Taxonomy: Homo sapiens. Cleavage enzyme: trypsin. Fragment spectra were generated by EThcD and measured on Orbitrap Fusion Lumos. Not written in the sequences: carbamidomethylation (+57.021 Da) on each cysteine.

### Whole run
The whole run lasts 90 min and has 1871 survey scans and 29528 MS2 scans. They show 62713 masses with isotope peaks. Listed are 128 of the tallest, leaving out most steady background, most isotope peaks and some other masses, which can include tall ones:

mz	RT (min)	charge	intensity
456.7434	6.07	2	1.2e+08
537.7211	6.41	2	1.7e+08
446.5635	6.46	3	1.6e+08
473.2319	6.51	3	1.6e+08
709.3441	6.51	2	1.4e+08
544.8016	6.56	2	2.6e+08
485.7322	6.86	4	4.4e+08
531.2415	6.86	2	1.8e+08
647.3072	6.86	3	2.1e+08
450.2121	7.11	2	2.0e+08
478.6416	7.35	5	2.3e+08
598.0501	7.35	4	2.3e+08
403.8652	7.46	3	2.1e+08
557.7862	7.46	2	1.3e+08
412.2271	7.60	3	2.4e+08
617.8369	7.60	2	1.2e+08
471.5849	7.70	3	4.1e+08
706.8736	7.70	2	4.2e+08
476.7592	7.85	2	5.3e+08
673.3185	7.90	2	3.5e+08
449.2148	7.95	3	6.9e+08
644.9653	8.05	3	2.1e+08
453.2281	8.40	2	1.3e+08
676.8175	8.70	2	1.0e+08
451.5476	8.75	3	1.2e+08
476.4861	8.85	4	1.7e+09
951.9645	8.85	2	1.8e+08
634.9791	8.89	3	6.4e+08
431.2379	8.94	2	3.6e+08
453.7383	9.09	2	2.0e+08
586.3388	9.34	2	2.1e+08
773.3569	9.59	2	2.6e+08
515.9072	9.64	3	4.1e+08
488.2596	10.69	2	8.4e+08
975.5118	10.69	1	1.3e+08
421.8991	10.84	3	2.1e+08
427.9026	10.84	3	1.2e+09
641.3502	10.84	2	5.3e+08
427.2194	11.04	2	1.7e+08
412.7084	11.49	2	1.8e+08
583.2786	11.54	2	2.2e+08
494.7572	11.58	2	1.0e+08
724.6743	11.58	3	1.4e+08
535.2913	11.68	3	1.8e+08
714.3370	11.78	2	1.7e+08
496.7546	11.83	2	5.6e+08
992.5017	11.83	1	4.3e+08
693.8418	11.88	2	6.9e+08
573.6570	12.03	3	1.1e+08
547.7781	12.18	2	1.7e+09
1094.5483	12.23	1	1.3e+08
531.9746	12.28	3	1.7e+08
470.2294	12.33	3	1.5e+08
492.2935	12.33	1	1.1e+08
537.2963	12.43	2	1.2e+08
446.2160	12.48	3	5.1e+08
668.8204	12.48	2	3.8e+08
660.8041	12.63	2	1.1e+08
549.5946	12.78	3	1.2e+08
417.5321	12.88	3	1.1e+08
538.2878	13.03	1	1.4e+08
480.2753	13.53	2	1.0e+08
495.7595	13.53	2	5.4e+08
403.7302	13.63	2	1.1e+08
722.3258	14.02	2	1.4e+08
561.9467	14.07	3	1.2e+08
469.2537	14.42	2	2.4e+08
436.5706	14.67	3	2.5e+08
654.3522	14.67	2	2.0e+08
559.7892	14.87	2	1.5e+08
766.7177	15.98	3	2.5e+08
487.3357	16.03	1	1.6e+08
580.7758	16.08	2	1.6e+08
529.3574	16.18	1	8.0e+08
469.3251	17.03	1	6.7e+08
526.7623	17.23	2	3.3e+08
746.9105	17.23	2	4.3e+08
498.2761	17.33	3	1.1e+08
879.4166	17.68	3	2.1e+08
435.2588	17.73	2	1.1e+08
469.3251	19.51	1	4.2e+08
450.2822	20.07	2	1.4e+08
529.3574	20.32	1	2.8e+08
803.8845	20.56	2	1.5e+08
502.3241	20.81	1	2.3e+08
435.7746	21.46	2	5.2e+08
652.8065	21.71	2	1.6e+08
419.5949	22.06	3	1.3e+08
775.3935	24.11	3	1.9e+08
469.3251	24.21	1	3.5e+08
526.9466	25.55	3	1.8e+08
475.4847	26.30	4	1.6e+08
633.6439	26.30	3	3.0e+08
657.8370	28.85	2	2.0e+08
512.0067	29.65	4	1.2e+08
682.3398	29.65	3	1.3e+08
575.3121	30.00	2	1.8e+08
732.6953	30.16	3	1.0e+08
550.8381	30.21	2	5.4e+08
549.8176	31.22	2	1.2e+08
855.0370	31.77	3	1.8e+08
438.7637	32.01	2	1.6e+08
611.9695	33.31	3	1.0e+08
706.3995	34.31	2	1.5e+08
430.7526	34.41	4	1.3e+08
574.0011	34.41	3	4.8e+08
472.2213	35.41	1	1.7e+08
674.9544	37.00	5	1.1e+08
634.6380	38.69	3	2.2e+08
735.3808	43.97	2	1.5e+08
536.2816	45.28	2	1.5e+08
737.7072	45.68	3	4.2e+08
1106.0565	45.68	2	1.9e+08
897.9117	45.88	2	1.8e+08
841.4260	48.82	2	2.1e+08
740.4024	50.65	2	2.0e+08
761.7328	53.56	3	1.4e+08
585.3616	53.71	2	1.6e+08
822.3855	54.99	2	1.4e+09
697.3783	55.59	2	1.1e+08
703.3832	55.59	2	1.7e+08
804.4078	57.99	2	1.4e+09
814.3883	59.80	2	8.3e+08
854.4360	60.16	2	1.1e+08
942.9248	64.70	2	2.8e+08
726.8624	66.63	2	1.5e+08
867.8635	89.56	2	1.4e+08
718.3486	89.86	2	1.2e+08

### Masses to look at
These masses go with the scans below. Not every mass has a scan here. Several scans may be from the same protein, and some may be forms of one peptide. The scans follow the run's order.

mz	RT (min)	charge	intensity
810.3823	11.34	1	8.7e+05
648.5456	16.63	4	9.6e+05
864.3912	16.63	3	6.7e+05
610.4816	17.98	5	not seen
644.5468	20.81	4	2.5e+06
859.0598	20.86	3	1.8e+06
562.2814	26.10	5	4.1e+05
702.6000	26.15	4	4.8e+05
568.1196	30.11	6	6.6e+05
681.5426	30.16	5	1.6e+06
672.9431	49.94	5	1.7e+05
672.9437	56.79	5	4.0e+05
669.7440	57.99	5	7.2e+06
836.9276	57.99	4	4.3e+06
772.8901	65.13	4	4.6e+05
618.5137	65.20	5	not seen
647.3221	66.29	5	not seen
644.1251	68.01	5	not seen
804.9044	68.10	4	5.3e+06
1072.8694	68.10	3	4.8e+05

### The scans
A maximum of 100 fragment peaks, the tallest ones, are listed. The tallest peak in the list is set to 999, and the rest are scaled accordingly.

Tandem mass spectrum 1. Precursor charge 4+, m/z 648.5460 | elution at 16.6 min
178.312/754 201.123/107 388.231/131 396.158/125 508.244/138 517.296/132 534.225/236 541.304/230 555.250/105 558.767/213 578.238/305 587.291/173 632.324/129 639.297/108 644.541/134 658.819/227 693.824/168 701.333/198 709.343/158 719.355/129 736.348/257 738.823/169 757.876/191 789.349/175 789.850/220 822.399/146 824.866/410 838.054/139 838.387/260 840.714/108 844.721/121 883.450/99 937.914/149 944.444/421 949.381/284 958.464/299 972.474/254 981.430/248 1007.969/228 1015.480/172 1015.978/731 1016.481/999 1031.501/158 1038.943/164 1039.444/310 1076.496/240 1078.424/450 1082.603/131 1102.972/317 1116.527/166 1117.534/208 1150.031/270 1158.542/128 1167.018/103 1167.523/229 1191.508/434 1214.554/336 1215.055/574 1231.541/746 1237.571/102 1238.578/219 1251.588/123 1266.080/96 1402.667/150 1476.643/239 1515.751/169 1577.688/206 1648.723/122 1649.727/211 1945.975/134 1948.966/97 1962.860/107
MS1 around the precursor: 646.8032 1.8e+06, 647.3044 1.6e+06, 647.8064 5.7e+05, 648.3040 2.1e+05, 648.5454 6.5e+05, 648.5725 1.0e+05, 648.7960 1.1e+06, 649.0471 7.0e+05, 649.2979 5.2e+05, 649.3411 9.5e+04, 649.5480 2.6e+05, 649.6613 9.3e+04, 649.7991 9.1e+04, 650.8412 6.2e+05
Proposed peptide: M[Oxidation]EFHDQQELTPSTAEPSDQKEK [0.99]
Source protein: Microtubule-associated protein 2 (MAP2, P11137)
Annotated peaks:
1016.481: z(9)+H
1231.541: c(21)²⁺
1015.978: y(18)²⁺
1215.055: z(21)²⁺ M+1
1078.424: c(8)
1191.508: c(9)
944.444: z(8)
824.866: c(14)²⁺
1214.554: z(21)²⁺
1102.972: c(19)²⁺
1039.444: c(18)²⁺ M+1
578.238: c(4)
958.464: y(17)²⁺
949.381: c(7)
1150.031: z(20)²⁺
981.430: c(17)²⁺
1076.496: z(19)²⁺
1476.643: c(12)
1167.523: c(20)²⁺ M+1
1007.969: z(18)²⁺
658.819: y(12)²⁺
789.850: c(13)²⁺ M+1
558.767: z(10)²⁺
1649.727: c(14) M+1
1117.534: z(10)+H
1577.688: c(13)
701.333: z(13)²⁺
757.876: z(14)²⁺
789.349: c(13)²⁺
1015.480: z(9)
1515.751: z(14)+H
738.823: c(12)²⁺
1116.527: z(10)
1038.943: c(18)²⁺
1031.501: y(9)
709.343: y(13)²⁺
1402.667: z(13)+H
937.914: c(16)²⁺
822.399: z(15)²⁺
508.244: z(9)²⁺
517.296: z(4)+H
388.231: z(3)
632.324: z(5)+H
719.355: z(6)+H
396.158: a(3)
1648.723: c(14)
1167.018: c(20)²⁺

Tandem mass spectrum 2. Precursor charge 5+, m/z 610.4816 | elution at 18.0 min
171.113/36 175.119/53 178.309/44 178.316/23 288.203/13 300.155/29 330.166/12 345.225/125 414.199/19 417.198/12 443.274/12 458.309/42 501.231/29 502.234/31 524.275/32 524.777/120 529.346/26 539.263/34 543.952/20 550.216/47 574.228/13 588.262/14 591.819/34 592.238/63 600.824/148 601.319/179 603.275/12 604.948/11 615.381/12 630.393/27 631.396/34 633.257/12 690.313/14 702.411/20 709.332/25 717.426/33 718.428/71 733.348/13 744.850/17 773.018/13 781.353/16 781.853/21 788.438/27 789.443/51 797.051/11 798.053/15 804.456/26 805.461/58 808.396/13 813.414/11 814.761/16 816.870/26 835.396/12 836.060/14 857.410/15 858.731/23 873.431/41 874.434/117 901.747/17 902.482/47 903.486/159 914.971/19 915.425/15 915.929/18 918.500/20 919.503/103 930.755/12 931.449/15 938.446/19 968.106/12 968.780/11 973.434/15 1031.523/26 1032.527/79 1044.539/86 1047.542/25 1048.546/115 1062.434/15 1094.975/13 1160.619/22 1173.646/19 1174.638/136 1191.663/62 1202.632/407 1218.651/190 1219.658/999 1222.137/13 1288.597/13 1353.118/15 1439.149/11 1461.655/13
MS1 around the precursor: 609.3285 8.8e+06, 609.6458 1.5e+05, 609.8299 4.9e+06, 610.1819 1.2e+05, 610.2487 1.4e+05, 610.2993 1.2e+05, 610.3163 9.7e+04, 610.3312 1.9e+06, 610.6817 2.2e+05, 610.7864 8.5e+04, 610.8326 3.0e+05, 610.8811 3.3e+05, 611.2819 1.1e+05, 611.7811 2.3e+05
Proposed peptide: MEFHDQQELTPSTAEPSDQKEKESEK [0.90]
Source protein: Microtubule-associated protein 2 (MAP2, P11137)
Annotated peaks:
816.870: c(14)²⁺
709.332: z(12)²⁺
858.731: c(22)³⁺
781.853: c(13)²⁺ M+1
744.850: z(13)²⁺
901.747: c(23)³⁺
781.353: c(13)²⁺
1062.434: c(8)
973.434: c(17)²⁺
588.262: c(9)²⁺
773.018: c(20)³⁺
733.348: z(6)
1094.975: c(19)²⁺
835.396: y(22)³⁺
930.755: c(24)³⁺
797.051: y(21)³⁺

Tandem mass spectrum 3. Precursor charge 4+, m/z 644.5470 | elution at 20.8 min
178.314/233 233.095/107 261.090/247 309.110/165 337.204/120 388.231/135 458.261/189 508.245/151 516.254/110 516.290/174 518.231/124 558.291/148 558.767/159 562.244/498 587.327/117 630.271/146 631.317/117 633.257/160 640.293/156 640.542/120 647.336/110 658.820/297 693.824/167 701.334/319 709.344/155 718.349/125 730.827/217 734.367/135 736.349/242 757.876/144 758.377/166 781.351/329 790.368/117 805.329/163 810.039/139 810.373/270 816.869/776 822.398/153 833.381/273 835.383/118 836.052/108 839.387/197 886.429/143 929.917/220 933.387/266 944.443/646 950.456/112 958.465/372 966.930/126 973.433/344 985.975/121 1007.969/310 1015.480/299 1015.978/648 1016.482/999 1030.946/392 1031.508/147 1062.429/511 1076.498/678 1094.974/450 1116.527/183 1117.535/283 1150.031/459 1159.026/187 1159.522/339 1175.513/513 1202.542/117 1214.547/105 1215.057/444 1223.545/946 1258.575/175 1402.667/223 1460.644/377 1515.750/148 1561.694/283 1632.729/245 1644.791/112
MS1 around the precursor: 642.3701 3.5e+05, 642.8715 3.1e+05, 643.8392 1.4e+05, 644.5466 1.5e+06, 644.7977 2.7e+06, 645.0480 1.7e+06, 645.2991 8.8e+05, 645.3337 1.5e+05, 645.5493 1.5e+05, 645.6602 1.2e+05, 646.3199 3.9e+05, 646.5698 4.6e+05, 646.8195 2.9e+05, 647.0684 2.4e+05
Compared with scan 1, this peptide measures about 16.00 Da lighter. Recurring here: scan 1's z(10)²⁺, z(13)²⁺, z(14)²⁺, z(15)²⁺, z(18)²⁺, z(19)²⁺, z(20)²⁺ and z(21)²⁺. Shifted by that mass: that scan's c(4) to 562.244, c(7) to 933.387, c(8) to 1062.429, c(9) to 1175.513, c(12) to 1460.644.
Proposed peptide: MEFHDQQELTPSTAEPSDQKEK [0.99]
Source protein: Microtubule-associated protein 2 (MAP2, P11137)
Annotated peaks:
1016.482: z(9)+H
1223.545: c(21)²⁺
816.869: c(14)²⁺
1076.498: z(19)²⁺
1015.978: y(18)²⁺
944.443: z(8)
1175.513: c(9)
1062.429: c(8)
562.244: c(4)
1150.031: z(20)²⁺
1094.974: c(19)²⁺
1030.946: c(18)²⁺
1460.644: c(12)
958.465: y(17)²⁺
973.433: c(17)²⁺
1159.522: c(20)²⁺ M+1
781.351: c(13)²⁺
701.334: z(13)²⁺
1007.969: z(18)²⁺
1015.480: z(9)
658.820: y(12)²⁺
1117.535: z(10)+H
1561.694: c(13)
810.373: z(21)³⁺ M+1
933.387: c(7)
261.090: b(2)
1632.729: c(14)
1402.667: z(13)+H
929.917: c(16)²⁺
730.827: c(12)²⁺
1159.026: c(20)²⁺
1116.527: z(10)
516.290: z(4)
758.377: z(14)²⁺ M+1
805.329: c(6)
558.767: z(10)²⁺
640.293: precursor-NH3⁴⁺
709.344: y(13)²⁺
822.398: z(15)²⁺
508.245: z(9)²⁺
1515.750: z(14)+H
1031.508: y(9)
630.271: b(10)²⁺
757.876: z(14)²⁺
886.429: z(16)²⁺
810.039: z(21)³⁺
388.231: z(3)
734.367: y(6)
718.349: z(6)
640.542: precursor-NH3⁴⁺ M+1
1202.542: y(11)-NH3
631.317: z(5)
950.456: z(17)²⁺
1644.791: z(15)+H
516.254: y(9)²⁺
647.336: y(5)
233.095: a(2)
1214.547: z(21)²⁺

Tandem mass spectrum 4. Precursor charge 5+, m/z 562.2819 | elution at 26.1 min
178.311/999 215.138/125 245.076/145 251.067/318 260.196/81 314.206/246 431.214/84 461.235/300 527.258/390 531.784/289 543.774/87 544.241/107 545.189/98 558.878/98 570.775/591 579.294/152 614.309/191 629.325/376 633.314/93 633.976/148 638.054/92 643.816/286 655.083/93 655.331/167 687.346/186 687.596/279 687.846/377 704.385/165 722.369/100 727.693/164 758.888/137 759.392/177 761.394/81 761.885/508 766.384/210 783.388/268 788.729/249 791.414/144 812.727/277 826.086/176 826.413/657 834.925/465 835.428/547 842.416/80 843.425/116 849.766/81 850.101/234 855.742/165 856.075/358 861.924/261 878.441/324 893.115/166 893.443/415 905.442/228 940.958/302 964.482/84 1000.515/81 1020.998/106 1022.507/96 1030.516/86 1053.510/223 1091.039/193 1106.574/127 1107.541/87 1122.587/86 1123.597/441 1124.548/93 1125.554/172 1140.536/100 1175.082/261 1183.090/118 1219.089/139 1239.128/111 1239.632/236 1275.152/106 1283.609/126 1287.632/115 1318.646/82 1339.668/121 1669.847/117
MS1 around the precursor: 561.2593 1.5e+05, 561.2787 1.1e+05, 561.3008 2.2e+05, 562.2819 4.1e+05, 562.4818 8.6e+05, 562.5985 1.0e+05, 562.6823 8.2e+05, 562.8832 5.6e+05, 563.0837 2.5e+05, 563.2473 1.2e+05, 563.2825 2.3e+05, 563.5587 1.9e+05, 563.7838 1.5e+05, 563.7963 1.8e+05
Proposed peptide: DEAKAPHWTSAPLTEASAHSHPPEIK [0.99]
Source protein: Microtubule-associated protein 2 (MAP2, P11137)
Annotated peaks:
826.413: c(15)²⁺
570.775: c(10)²⁺
835.428: z(16)²⁺ M+1
761.885: c(14)²⁺
834.925: z(16)²⁺
893.443: c(25)³⁺
527.258: c(9)²⁺
629.325: c(6)
856.075: c(24)³⁺ M+1
878.441: z(17)²⁺
940.958: c(18)²⁺
461.235: c(4)
643.816: z(12)²⁺
812.727: c(23)³⁺
783.388: z(22)³⁺
861.924: c(16)²⁺
788.729: y(22)³⁺
850.101: z(24)³⁺ M+1
905.442: c(17)²⁺
1053.510: c(9)
766.384: c(7)
759.392: y(14)²⁺ M+1
826.086: z(23)³⁺
855.742: c(24)³⁺
704.385: z(6)
579.294: z(11)²⁺
245.076: b(2)
791.414: z(7)
758.888: y(14)²⁺
215.138: LT internal
1669.847: z(16)+H
1287.632: z(12)+H
1140.536: c(10)
558.878: precursor-NH3⁵⁺
543.774: z(10)²⁺
260.196: y(2)
849.766: z(24)³⁺
1000.515: z(9)+H

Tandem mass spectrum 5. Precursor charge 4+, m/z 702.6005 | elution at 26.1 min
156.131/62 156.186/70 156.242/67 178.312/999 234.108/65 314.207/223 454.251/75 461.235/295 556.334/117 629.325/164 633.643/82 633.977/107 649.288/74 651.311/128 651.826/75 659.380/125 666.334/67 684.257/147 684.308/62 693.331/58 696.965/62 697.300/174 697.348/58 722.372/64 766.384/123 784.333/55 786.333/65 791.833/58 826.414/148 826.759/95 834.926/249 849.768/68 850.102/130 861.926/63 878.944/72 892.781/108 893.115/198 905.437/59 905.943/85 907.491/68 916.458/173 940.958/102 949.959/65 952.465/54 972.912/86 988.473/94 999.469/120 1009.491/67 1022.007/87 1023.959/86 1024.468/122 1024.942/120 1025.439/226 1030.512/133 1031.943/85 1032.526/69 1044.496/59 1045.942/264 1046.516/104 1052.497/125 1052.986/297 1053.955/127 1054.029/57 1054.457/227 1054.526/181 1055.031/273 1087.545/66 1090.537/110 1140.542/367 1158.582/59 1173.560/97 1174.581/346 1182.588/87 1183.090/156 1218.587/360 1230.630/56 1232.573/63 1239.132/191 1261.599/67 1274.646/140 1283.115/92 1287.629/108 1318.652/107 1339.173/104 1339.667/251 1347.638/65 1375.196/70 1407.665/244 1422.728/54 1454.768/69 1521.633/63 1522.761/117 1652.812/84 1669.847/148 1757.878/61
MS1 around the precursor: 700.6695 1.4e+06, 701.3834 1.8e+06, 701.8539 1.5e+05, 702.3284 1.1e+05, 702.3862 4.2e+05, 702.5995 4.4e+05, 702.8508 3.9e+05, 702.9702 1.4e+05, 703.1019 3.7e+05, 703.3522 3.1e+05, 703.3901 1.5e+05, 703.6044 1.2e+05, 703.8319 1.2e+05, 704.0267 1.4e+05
Same neutral mass as scan 4, in a different charge state and at about the same time. The peaks in common include that scan's c(7), c(10), c(15)²⁺, c(16)²⁺, c(17)²⁺, c(18)²⁺, z(16)²⁺ and z(24)³⁺.
Proposed peptide: DEAKAPHWTSAPLTEASAHSHPPEIK [0.99]
Source protein: Microtubule-associated protein 2 (MAP2, P11137)
Annotated peaks:
1140.542: c(10)
1218.587: c(23)²⁺
1174.581: z(22)²⁺
461.235: c(4)
834.926: z(16)²⁺
893.115: z(25)³⁺ M+1
629.325: c(6)
1183.090: y(22)²⁺ M+1
826.414: c(15)²⁺
1669.847: z(16)+H
850.102: z(24)³⁺ M+1
1052.497: c(9)-H
766.384: c(7)
1522.761: c(14)
1090.537: z(20)²⁺
892.781: z(25)³⁺
1287.629: z(12)+H
940.958: c(18)²⁺
1283.115: c(24)²⁺
1022.007: z(19)²⁺
1182.588: y(22)²⁺
905.943: c(17)²⁺ M+1
651.826: y(12)²⁺
849.768: z(24)³⁺
1009.491: c(19)²⁺
861.926: c(16)²⁺
1044.496: b(20)²⁺
1158.582: z(11)+H
905.437: c(17)²⁺
952.465: c(8)

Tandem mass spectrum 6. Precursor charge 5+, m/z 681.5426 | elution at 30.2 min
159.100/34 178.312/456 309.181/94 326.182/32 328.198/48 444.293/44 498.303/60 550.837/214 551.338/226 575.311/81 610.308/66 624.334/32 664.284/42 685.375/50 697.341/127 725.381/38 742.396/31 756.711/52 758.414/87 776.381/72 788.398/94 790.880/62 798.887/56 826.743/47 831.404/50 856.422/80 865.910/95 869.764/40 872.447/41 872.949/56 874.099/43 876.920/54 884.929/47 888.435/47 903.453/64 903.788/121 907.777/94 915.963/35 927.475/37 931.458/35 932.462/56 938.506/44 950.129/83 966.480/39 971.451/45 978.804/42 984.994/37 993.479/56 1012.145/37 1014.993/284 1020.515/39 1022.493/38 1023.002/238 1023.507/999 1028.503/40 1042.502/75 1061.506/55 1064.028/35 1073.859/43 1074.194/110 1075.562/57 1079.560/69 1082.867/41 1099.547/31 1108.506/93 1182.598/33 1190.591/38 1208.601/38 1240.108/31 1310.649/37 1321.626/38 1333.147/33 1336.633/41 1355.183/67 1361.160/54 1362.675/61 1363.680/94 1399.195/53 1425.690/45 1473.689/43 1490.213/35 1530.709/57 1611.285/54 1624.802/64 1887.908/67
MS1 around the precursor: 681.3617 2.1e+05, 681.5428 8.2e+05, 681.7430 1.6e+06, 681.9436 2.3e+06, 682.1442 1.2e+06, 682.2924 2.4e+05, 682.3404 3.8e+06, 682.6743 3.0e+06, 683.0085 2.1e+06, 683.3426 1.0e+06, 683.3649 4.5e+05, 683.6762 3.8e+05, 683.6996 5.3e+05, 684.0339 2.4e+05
Proposed peptide: APHWTSAPLTEASAHSHPPEIKDQGGAGEGLVR [0.99]
Source protein: Microtubule-associated protein 2 (MAP2, P11137)
Annotated peaks:
697.341: c(6)
903.788: z(27)³⁺ M+1
1074.194: z(31)³⁺ M+1
788.398: c(22)³⁺
758.414: y(8)
950.129: c(28)³⁺
1042.502: z(11)
1079.560: c(10)
610.308: c(5)
903.453: z(27)³⁺
1362.675: y(27)²⁺
872.949: z(17)²⁺ M+1
932.462: z(28)³⁺
1061.506: c(20)²⁺
831.404: c(16)²⁺
685.375: z(7)
888.435: c(25)³⁺
826.743: c(23)³⁺
444.293: y(4)
1073.859: z(31)³⁺
872.447: z(17)²⁺
1082.867: c(32)³⁺
1208.601: c(11)
1012.145: c(30)³⁺
927.475: z(10)
915.963: z(18)²⁺
159.100: z(1)
742.396: z(8)

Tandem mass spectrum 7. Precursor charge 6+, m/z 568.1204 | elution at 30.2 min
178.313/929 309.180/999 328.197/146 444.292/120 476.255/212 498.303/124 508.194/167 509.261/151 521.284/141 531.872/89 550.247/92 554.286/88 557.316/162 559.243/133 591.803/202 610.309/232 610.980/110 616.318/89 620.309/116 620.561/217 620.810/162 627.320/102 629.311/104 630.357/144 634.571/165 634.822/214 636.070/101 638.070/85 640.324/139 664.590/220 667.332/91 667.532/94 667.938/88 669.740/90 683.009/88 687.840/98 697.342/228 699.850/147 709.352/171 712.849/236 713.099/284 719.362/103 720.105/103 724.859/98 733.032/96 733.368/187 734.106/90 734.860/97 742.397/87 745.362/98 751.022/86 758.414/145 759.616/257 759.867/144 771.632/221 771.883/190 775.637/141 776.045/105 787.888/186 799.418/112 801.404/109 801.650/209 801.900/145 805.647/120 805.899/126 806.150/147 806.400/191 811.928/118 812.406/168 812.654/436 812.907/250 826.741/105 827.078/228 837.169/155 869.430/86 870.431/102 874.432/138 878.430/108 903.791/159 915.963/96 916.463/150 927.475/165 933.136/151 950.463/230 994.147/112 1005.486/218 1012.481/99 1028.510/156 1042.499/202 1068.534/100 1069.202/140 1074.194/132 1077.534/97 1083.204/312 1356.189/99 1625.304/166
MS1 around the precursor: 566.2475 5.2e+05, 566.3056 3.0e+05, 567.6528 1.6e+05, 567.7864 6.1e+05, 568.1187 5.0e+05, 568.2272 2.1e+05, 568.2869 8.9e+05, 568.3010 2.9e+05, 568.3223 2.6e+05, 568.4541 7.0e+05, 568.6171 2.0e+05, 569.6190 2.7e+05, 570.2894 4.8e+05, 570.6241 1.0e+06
The same neutral mass as scan 6, in a different charge state and at about the same time. The peaks in common include that scan's c(6), c(23)³⁺, y(4), y(8), z(8), z(10), z(11) and z(18)²⁺.
Proposed peptide: APHWTSAPLTEASAHSHPPEIKDQGGAGEGLVR [0.99]
Source protein: Microtubule-associated protein 2 (MAP2, P11137)
Annotated peaks:
610.309: c(5)
697.342: c(6)
827.078: c(23)³⁺ M+1
1042.499: z(11)
733.368: z(22)³⁺ M+1
787.888: c(15)²⁺
709.352: z(21)³⁺
927.475: z(10)
557.316: z(5)
509.261: c(4)
916.463: z(18)²⁺ M+1
758.414: y(8)
630.357: y(6)
640.324: c(12)²⁺
444.292: y(4)
811.928: y(16)²⁺
799.418: z(9)
610.980: z(18)³⁺
826.741: c(23)³⁺
776.045: z(23)³⁺
719.362: c(14)²⁺
733.032: z(22)³⁺
915.963: z(18)²⁺
616.318: y(18)³⁺
742.397: z(8)
869.430: c(24)³⁺

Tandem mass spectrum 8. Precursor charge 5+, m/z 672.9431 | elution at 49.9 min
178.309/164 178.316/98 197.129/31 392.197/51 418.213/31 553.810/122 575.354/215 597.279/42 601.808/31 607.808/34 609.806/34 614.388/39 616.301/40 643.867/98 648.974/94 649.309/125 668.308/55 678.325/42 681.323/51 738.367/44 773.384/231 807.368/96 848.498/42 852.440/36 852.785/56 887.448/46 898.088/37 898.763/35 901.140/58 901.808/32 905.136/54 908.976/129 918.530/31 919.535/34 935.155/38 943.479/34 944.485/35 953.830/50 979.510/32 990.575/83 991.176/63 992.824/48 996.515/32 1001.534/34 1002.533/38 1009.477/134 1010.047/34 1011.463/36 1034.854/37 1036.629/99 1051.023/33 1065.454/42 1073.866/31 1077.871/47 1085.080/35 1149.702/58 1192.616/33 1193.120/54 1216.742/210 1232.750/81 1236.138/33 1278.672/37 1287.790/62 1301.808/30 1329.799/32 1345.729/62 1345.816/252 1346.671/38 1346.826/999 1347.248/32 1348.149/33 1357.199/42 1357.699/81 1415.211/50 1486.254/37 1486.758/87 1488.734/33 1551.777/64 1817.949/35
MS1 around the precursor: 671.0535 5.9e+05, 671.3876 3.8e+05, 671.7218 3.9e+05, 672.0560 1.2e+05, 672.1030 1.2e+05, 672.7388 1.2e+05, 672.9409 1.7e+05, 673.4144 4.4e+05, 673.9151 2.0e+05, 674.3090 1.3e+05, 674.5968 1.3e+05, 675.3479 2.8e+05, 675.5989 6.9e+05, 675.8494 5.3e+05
Proposed peptide: KDMQGTEEEKAPLALFGHTLVASLEDM[Oxidation]KQK [0.99]
Source protein: Microtubule-associated protein 2 (MAP2, P11137)
Annotated peaks:
773.384: c(14)²⁺
908.976: z(16)²⁺
649.309: z(5)
807.368: c(7)
1357.699: c(25)²⁺ M+1
905.136: c(25)³⁺
1193.120: c(22)²⁺ M+1
681.323: c(12)²⁺
392.197: c(3)
1077.871: c(29)³⁺
1357.199: c(25)²⁺
678.325: c(6)
1065.454: c(9)
597.279: c(10)²⁺
1002.533: y(9)-CH4SO M+1
852.440: z(15)²⁺
1085.080: z(20)²⁺
1817.949: z(16)+H
944.485: z(17)²⁺
943.479: c(26)³⁺
1001.534: y(9)-CH4SO
1051.023: c(19)²⁺
1192.616: c(22)²⁺
1236.138: c(23)²⁺

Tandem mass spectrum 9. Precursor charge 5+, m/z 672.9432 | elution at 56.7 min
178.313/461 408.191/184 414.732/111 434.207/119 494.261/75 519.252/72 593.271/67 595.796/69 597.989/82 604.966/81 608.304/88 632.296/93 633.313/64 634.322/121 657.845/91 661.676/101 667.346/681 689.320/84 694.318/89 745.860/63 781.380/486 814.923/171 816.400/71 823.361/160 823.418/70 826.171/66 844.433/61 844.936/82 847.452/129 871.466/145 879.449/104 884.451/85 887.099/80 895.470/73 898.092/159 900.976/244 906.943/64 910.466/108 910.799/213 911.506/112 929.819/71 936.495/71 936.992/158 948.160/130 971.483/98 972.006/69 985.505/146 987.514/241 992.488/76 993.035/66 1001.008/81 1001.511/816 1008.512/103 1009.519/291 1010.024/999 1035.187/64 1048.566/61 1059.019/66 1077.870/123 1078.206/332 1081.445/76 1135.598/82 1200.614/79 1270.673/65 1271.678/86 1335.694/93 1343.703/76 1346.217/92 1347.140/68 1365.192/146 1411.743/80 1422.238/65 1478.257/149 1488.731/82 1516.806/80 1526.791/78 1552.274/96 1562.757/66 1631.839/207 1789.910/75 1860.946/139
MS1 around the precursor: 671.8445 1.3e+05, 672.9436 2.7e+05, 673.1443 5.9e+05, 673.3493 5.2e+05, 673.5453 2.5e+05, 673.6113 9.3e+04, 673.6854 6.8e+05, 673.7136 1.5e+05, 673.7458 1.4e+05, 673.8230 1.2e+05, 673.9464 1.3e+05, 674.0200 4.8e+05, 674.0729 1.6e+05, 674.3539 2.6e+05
Proposed peptide: KDM[Oxidation]QGTEEEKAPLALFGHTLVASLEDMKQK [0.99]
Source protein: Microtubule-associated protein 2 (MAP2, P11137)
Annotated peaks:
781.380: c(14)²⁺
1078.206: y(29)³⁺
900.976: z(16)²⁺
910.799: c(25)³⁺ M+1
408.191: c(3)
823.361: c(7)
936.992: z(17)²⁺ M+1
1365.192: c(25)²⁺
985.505: z(27)³⁺
948.160: y(26)³⁺
1077.870: c(29)³⁺
634.322: z(5)+H
910.466: c(25)³⁺
1552.274: c(28)²⁺
694.318: c(6)
689.320: c(12)²⁺
844.936: z(15)²⁺ M+1
1200.614: c(22)²⁺
1081.445: c(9)
992.488: c(27)³⁺
895.470: y(24)³⁺
936.495: z(17)²⁺
593.271: c(5)
993.035: z(18)²⁺
1059.019: c(19)²⁺
1035.187: c(28)³⁺
633.313: z(5)
745.860: c(13)²⁺
844.433: z(15)²⁺

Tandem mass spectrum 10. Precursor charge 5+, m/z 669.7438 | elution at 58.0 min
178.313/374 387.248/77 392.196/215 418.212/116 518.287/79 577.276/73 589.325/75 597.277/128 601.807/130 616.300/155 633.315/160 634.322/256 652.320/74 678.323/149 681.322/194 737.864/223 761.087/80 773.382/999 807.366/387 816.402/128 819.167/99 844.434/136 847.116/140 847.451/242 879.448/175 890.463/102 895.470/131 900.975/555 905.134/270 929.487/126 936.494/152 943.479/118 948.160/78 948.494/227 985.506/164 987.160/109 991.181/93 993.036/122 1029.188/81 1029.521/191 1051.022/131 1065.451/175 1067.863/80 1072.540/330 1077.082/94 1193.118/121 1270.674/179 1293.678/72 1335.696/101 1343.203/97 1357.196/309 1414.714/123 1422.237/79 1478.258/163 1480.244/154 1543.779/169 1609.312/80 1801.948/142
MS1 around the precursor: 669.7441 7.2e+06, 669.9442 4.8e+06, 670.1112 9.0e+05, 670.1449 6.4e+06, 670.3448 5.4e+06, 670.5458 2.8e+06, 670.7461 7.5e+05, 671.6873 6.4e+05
Compared with scan 8, the neutral mass is about 16.00 Da lighter. Recurring here: that scan's c(9), c(10)²⁺, c(12)²⁺, c(14)²⁺, c(19)²⁺, c(25)²⁺, c(25)³⁺ and c(26)³⁺. Moved by the same mass, divided by the ion's charge: that scan's c(29)³⁺ to 1072.540, z(5) to 633.315, z(15)²⁺ to 844.434, z(16)²⁺ to 900.975, z(17)²⁺ to 936.494.
Proposed peptide: KDMQGTEEEKAPLALFGHTLVASLEDMKQK [0.99]
Source protein: Microtubule-associated protein 2 (MAP2, P11137)
Annotated peaks:
773.382: c(14)²⁺
900.975: z(16)²⁺
807.366: c(7)
1072.540: c(29)³⁺
1357.196: c(25)²⁺
905.134: c(25)³⁺
634.322: z(5)+H
847.451: z(23)³⁺ M+1
948.494: y(26)³⁺ M+1
737.864: c(13)²⁺
392.196: c(3)
681.322: c(12)²⁺
1029.521: z(28)³⁺ M+1
1065.451: c(9)
985.506: z(27)³⁺
633.315: z(5)
1480.244: c(27)²⁺
936.494: z(17)²⁺
678.323: c(6)
1801.948: z(16)+H
847.116: z(23)³⁺
844.434: z(15)²⁺
1051.022: c(19)²⁺
895.470: y(24)³⁺
597.277: c(10)²⁺
1414.714: c(26)²⁺
993.036: z(18)²⁺
943.479: c(26)³⁺
987.160: c(27)³⁺
1077.082: z(20)²⁺
1029.188: z(28)³⁺
761.087: z(21)³⁺
518.287: z(4)
948.160: y(26)³⁺
387.248: z(3)
577.276: c(5)

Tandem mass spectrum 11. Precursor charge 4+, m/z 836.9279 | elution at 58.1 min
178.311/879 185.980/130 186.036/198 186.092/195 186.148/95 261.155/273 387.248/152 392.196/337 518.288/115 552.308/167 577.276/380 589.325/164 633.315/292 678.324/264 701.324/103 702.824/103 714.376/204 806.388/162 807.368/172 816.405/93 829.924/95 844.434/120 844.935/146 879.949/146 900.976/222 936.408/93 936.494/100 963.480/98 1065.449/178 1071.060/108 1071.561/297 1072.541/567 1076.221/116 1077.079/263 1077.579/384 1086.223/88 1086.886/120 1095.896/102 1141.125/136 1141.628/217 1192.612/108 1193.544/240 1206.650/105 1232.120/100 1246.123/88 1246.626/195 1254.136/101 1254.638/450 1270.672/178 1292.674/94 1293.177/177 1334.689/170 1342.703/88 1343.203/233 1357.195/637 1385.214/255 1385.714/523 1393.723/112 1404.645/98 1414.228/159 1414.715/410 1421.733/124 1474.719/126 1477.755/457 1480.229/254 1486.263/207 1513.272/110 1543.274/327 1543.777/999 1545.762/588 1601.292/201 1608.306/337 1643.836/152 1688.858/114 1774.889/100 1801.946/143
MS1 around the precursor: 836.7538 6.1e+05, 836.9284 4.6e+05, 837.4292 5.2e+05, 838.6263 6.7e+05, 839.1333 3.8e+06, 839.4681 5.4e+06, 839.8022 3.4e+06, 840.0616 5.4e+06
The same neutral mass as scan 10, in a different charge state and at about the same time. The peaks in common include that scan's c(29)³⁺, z(3), z(4), z(5), z(15)²⁺, z(16)²⁺, z(17)²⁺ and z(20)²⁺.
Proposed peptide: KDMQGTEEEKAPLALFGHTLVASLEDMKQK [0.99]
Source protein: Microtubule-associated protein 2 (MAP2, P11137)
Annotated peaks:
1543.777: z(28)²⁺ M+1
1357.195: c(25)²⁺
1545.762: c(14)
1072.541: c(29)³⁺
1385.714: z(25)²⁺ M+1
1477.755: z(27)²⁺
1414.715: c(26)²⁺
1077.579: z(20)²⁺ M+1
577.276: c(5)
392.196: c(3)
1608.306: c(29)²⁺
1543.274: z(28)²⁺
633.315: z(5)
261.155: c(2)
678.324: c(6)
1077.079: z(20)²⁺
1385.214: z(25)²⁺
1480.229: c(27)²⁺
1193.544: c(10)
1343.203: y(24)²⁺ M+1
900.976: z(16)²⁺
1141.628: z(21)²⁺ M+1
1065.449: c(9)
1293.177: c(24)²⁺ M+1
807.368: c(7)
1334.689: z(24)²⁺
387.248: z(3)
844.935: z(15)²⁺ M+1
1801.946: z(16)+H
1141.125: z(21)²⁺
1474.719: c(13)
1421.733: y(26)²⁺
844.434: z(15)²⁺
518.288: z(4)
1688.858: z(15)+H
1192.612: c(22)²⁺
936.494: z(17)²⁺
963.480: z(8)+H
829.924: c(15)²⁺
1292.674: c(24)²⁺
936.408: c(8)
1342.703: y(24)²⁺

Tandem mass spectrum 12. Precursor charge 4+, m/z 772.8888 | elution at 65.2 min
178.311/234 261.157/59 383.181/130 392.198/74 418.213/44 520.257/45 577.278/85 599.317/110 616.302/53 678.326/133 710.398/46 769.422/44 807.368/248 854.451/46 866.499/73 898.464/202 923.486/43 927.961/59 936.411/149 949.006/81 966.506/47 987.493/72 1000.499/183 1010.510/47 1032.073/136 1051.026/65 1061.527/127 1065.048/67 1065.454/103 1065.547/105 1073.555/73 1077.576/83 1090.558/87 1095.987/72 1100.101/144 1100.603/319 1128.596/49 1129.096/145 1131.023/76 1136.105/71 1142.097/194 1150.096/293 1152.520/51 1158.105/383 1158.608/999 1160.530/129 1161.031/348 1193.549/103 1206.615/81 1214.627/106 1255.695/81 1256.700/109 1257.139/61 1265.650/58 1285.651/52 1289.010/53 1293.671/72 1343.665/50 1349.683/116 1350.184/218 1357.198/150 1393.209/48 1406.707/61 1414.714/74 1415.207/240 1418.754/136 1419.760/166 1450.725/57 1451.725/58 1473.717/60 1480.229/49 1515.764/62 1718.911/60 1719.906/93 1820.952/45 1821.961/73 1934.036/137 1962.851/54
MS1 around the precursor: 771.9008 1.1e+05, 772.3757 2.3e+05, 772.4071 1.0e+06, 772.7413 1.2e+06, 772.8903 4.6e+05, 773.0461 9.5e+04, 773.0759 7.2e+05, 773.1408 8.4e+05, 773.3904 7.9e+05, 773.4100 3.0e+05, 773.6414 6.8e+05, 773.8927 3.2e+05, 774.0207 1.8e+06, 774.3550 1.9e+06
Relative to scan 11, this peptide measures about 256.16 Da lighter. The peaks in common include scan 11's c(6), c(7), c(8), c(9), c(10), c(25)²⁺, c(26)²⁺ and c(27)²⁺. Moved by the same mass, divided by the ion's charge: that scan's y(24)²⁺ to 1214.627 (y(22)²⁺ here), y(26)²⁺ to 1293.671 (y(24)²⁺ here), z(20)²⁺ to 949.006 (z(18)²⁺ here), z(24)²⁺ to 1206.615 (z(22)²⁺ here), z(25)²⁺ to 1257.139 (z(23)²⁺ here).
Proposed peptide: KDMQGTEEEKAPLALFGHTLVASLEDMK [0.99]
Source protein: Microtubule-associated protein 2 (MAP2, P11137)
Annotated peaks:
1150.096: y(21)²⁺
807.368: c(7)
1415.207: z(26)²⁺
1350.184: z(25)²⁺ M+1
1142.097: z(21)²⁺
1000.499: c(18)²⁺
1357.198: c(25)²⁺
936.411: c(8)
678.326: c(6)
1349.683: z(25)²⁺
1214.627: y(22)²⁺
1065.454: c(9)
1193.549: c(10)
1090.558: z(10)
577.278: c(5)
1077.576: z(20)²⁺
949.006: z(18)²⁺
1206.615: z(22)²⁺
392.198: c(3)
1414.714: c(26)²⁺
1293.671: y(24)²⁺
987.493: y(27)³⁺
1051.026: c(19)²⁺
1257.139: z(23)²⁺
1473.717: c(13)-H
261.157: c(2)
1285.651: z(24)²⁺
1480.229: c(27)²⁺
520.257: c(4)

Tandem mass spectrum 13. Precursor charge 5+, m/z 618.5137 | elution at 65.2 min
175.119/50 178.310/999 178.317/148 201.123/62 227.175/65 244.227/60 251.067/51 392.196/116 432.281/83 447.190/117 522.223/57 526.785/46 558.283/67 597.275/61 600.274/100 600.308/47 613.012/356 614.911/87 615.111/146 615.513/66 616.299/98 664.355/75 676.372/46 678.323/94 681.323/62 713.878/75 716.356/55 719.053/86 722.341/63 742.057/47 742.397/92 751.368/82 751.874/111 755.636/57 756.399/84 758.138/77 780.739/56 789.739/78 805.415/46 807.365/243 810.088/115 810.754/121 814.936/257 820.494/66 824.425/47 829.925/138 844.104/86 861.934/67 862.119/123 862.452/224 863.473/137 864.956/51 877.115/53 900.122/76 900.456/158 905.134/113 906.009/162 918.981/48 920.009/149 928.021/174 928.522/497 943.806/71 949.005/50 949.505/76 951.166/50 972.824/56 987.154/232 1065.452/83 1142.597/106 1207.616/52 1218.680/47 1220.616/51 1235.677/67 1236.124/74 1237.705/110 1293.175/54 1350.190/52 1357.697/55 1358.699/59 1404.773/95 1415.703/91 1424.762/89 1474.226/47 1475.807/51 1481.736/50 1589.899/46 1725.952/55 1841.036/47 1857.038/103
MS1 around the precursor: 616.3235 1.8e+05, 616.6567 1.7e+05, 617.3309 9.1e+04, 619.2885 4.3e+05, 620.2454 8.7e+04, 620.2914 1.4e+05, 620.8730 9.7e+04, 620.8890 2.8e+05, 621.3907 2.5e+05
Same neutral mass as scan 12, at another charge and at about the same time. Recurring here: that scan's c(3), c(6), c(7), c(9) and z(18)²⁺.
Proposed peptide: KDMQGTEEEKAPLALFGHTLVASLEDMK [0.90]
Source protein: Microtubule-associated protein 2 (MAP2, P11137)
Annotated peaks:
807.365: c(7)
987.154: c(27)³⁺
862.452: c(24)³⁺ M+1
900.456: z(25)³⁺ M+1
615.111: precursor-NH3⁵⁺
829.925: c(15)²⁺
862.119: c(24)³⁺
392.196: c(3)
810.088: y(22)³⁺
905.134: c(25)³⁺
678.323: c(6)
614.911: precursor-H2O⁵⁺
1065.452: c(9)
789.739: b(22)³⁺
900.122: z(25)³⁺
949.505: z(18)²⁺ M+1
1236.124: c(23)²⁺
943.806: z(26)³⁺
722.341: y(6)
681.323: c(12)²⁺
597.275: c(10)²⁺
522.223: y(4)
1357.697: y(25)²⁺
716.356: z(13)²⁺
864.956: z(16)²⁺
949.005: z(18)²⁺
824.425: c(23)³⁺

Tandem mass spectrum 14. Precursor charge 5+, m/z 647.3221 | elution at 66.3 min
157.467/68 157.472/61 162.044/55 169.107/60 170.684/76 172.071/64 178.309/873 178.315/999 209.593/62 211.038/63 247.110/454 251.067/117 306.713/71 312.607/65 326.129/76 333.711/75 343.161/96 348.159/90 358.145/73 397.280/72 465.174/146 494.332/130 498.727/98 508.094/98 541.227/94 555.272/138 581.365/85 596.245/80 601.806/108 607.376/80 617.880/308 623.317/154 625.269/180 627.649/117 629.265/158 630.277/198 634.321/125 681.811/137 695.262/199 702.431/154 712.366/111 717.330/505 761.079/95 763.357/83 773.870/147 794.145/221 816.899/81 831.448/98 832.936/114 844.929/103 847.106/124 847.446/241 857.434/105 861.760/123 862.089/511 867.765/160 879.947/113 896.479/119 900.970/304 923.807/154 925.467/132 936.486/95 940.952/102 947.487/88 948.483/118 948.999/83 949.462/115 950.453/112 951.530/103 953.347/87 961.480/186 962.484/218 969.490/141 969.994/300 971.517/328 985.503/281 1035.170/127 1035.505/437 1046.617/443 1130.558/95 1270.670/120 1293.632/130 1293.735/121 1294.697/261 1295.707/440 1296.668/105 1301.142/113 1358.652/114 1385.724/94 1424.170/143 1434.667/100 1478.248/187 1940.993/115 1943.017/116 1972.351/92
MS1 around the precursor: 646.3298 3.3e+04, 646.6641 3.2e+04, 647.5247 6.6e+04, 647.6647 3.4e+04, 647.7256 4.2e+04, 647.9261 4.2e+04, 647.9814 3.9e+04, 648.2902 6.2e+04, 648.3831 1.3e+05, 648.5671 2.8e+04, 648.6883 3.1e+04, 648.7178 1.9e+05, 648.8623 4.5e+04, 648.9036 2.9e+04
Compared with scan 9, the neutral mass is about 128.11 Da lighter. Recurring here: that scan's z(16)²⁺, z(17)²⁺ and z(27)³⁺. Shifted by that mass, divided by the ion's charge: scan 9's c(5) to 465.174 (c(4) here), c(7) to 695.262 (c(6) here), c(9) to 953.347 (c(8) here), c(12)²⁺ to 625.269 (c(11)²⁺ here), c(13)²⁺ to 681.811 (c(12)²⁺ here).
Proposed peptide: DM[Oxidation]QGTEEEKAPLALFGHTLVASLEDMKQK [0.95]
Source protein: Microtubule-associated protein 2 (MAP2, P11137)
Annotated peaks:
862.089: b(24)³⁺
717.330: c(13)²⁺
1035.505: c(28)³⁺ M+1
900.970: z(16)²⁺
985.503: z(27)³⁺
847.446: z(23)³⁺ M+1
695.262: c(6)
625.269: c(11)²⁺
867.765: c(24)³⁺
923.807: z(25)³⁺
773.870: c(14)²⁺
465.174: c(4)
1424.170: c(26)²⁺
681.811: c(12)²⁺
1035.170: c(28)³⁺
634.321: z(5)+H
847.106: z(23)³⁺
1358.652: c(25)²⁺
1301.142: c(24)²⁺
761.079: z(21)³⁺
936.486: z(17)²⁺
541.227: c(9)²⁺
953.347: c(8)
763.357: z(6)+H

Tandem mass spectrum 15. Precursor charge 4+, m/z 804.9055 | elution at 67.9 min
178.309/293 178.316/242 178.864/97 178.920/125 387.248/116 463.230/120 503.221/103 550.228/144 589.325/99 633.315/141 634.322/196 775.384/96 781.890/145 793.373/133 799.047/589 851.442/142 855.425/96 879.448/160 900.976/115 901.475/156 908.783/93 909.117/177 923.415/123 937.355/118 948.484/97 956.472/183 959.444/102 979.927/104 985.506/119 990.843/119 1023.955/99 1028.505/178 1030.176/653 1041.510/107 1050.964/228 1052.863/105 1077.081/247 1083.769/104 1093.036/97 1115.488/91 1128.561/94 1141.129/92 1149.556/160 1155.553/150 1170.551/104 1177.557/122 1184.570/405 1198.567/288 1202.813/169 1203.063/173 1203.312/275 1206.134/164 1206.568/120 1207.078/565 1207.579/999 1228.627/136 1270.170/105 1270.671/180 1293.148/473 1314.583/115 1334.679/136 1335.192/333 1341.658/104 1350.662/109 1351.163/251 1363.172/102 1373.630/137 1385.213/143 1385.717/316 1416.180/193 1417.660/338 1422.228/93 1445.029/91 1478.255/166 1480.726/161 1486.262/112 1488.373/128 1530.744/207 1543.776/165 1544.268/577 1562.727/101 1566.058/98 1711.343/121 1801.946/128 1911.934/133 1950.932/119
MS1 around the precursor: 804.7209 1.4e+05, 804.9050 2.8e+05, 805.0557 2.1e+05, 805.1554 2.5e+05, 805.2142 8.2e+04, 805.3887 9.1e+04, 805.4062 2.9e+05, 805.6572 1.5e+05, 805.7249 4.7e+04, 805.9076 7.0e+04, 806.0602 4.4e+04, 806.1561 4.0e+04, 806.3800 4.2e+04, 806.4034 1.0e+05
Compared with scan 14, this peptide measures about 15.98 Da lighter. Shared peaks include scan 14's z(16)²⁺ and z(27)³⁺. Moved by the same mass, divided by the ion's charge: scan 14's c(8) to 937.355, c(24)²⁺ to 1293.148, c(25)²⁺ to 1350.662, c(26)²⁺ to 1416.180.
Proposed peptide: DMQGTEEEKAPLALFGHTLVASLEDMKQK [0.99]
Source protein: Microtubule-associated protein 2 (MAP2, P11137)
Annotated peaks:
1544.268: c(28)²⁺
1293.148: c(24)²⁺
1417.660: c(13)
1335.192: z(24)²⁺ M+1
1385.717: z(25)²⁺ M+1
1351.163: c(25)²⁺ M+1
1077.081: z(20)²⁺
1530.744: c(14)
634.322: z(5)+H
1416.180: c(26)²⁺
1270.671: z(23)²⁺ M+1
901.475: z(16)²⁺ M+1
550.228: c(5)
1385.213: z(25)²⁺
633.315: z(5)
1334.679: z(24)²⁺
1228.627: c(23)²⁺
1801.946: z(16)+H
990.843: y(27)³⁺
985.506: z(27)³⁺
937.355: c(8)
387.248: z(3)
900.976: z(16)²⁺
1350.662: c(25)²⁺
1270.170: z(23)²⁺
1128.561: c(21)²⁺
1141.129: z(21)²⁺

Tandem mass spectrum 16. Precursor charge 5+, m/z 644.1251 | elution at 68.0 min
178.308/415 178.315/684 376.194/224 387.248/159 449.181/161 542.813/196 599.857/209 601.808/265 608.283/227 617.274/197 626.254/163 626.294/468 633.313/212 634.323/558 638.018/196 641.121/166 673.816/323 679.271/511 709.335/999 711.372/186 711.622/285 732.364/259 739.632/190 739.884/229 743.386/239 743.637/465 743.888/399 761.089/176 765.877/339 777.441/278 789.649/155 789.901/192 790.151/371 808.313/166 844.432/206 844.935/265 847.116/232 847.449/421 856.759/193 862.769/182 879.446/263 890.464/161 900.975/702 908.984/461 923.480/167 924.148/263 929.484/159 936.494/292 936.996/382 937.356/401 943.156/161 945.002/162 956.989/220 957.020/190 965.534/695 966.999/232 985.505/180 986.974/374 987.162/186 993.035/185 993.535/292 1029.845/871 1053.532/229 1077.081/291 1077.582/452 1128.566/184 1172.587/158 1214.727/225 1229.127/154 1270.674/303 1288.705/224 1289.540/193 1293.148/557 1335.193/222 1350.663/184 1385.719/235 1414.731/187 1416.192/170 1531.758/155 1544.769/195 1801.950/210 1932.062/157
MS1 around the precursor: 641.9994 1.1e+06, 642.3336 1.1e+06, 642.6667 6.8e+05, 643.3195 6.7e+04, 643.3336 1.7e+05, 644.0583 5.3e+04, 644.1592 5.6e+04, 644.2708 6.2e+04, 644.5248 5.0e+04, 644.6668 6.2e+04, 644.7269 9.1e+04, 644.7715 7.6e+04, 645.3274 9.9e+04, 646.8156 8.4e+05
The same neutral mass as scan 15, in a different charge state and at about the same time. Shared peaks include that scan's c(24)²⁺, c(25)²⁺, c(26)²⁺, z(3), z(5), z(16)²⁺, z(20)²⁺ and z(27)³⁺.
Proposed peptide: DMQGTEEEKAPLALFGHTLVASLEDMKQK [0.99]
Source protein: Microtubule-associated protein 2 (MAP2, P11137)
Annotated peaks:
709.335: c(13)²⁺
1029.845: c(28)³⁺
900.975: z(16)²⁺
634.323: z(5)+H
1293.148: c(24)²⁺
679.271: c(6)
908.984: y(16)²⁺
1077.582: z(20)²⁺ M+1
847.449: z(23)³⁺ M+1
937.356: c(8)
936.996: z(17)²⁺ M+1
986.974: c(18)²⁺
765.877: c(14)²⁺
673.816: c(12)²⁺
993.535: z(18)²⁺ M+1
936.494: z(17)²⁺
1077.081: z(20)²⁺
844.935: z(15)²⁺ M+1
847.116: z(23)³⁺
633.313: z(5)
1801.950: z(16)+H
844.432: z(15)²⁺
617.274: c(11)²⁺
856.759: b(24)³⁺
987.162: c(27)³⁺
993.035: z(18)²⁺
1350.663: c(25)²⁺
1128.566: c(21)²⁺
985.505: z(27)³⁺
761.089: z(21)³⁺
1416.192: c(26)²⁺
808.313: c(7)
449.181: c(4)
387.248: z(3)

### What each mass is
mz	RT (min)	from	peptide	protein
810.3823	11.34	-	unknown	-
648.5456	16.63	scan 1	M[Oxidation]EFHDQQELTPSTAEPSDQKEK	MAP2
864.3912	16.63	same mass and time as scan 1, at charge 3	M[Oxidation]EFHDQQELTPSTAEPSDQKEK	MAP2
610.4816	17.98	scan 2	MEFHDQQELTPSTAEPSDQKEKESEK	MAP2
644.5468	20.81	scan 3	MEFHDQQELTPSTAEPSDQKEK	MAP2
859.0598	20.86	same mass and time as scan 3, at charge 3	MEFHDQQELTPSTAEPSDQKEK	MAP2
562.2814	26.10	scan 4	DEAKAPHWTSAPLTEASAHSHPPEIK	MAP2
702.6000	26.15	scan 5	DEAKAPHWTSAPLTEASAHSHPPEIK	MAP2
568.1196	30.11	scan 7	APHWTSAPLTEASAHSHPPEIKDQGGAGEGLVR	MAP2
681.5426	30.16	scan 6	APHWTSAPLTEASAHSHPPEIKDQGGAGEGLVR	MAP2
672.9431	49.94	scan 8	KDMQGTEEEKAPLALFGHTLVASLEDM[Oxidation]KQK	MAP2
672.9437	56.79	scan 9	KDM[Oxidation]QGTEEEKAPLALFGHTLVASLEDMKQK	MAP2
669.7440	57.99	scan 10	KDMQGTEEEKAPLALFGHTLVASLEDMKQK	MAP2
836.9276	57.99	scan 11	KDMQGTEEEKAPLALFGHTLVASLEDMKQK	MAP2
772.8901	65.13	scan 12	KDMQGTEEEKAPLALFGHTLVASLEDMK	MAP2
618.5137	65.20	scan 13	KDMQGTEEEKAPLALFGHTLVASLEDMK	MAP2
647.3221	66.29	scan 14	DM[Oxidation]QGTEEEKAPLALFGHTLVASLEDMKQK	MAP2
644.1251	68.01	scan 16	DMQGTEEEKAPLALFGHTLVASLEDMKQK	MAP2
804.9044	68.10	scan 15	DMQGTEEEKAPLALFGHTLVASLEDMKQK	MAP2
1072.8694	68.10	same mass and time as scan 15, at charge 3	DMQGTEEEKAPLALFGHTLVASLEDMKQK	MAP2

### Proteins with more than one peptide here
- Scans 1, 2, 3, 4, 5, 6, 7, 8, 9, 10, 11, 12, 13, 14, 15 and 16: 7 peptides of Microtubule-associated protein 2 (MAP2, P11137). These scans cover residues 7-43, 159-184 and 211-240 of its 1827 residues.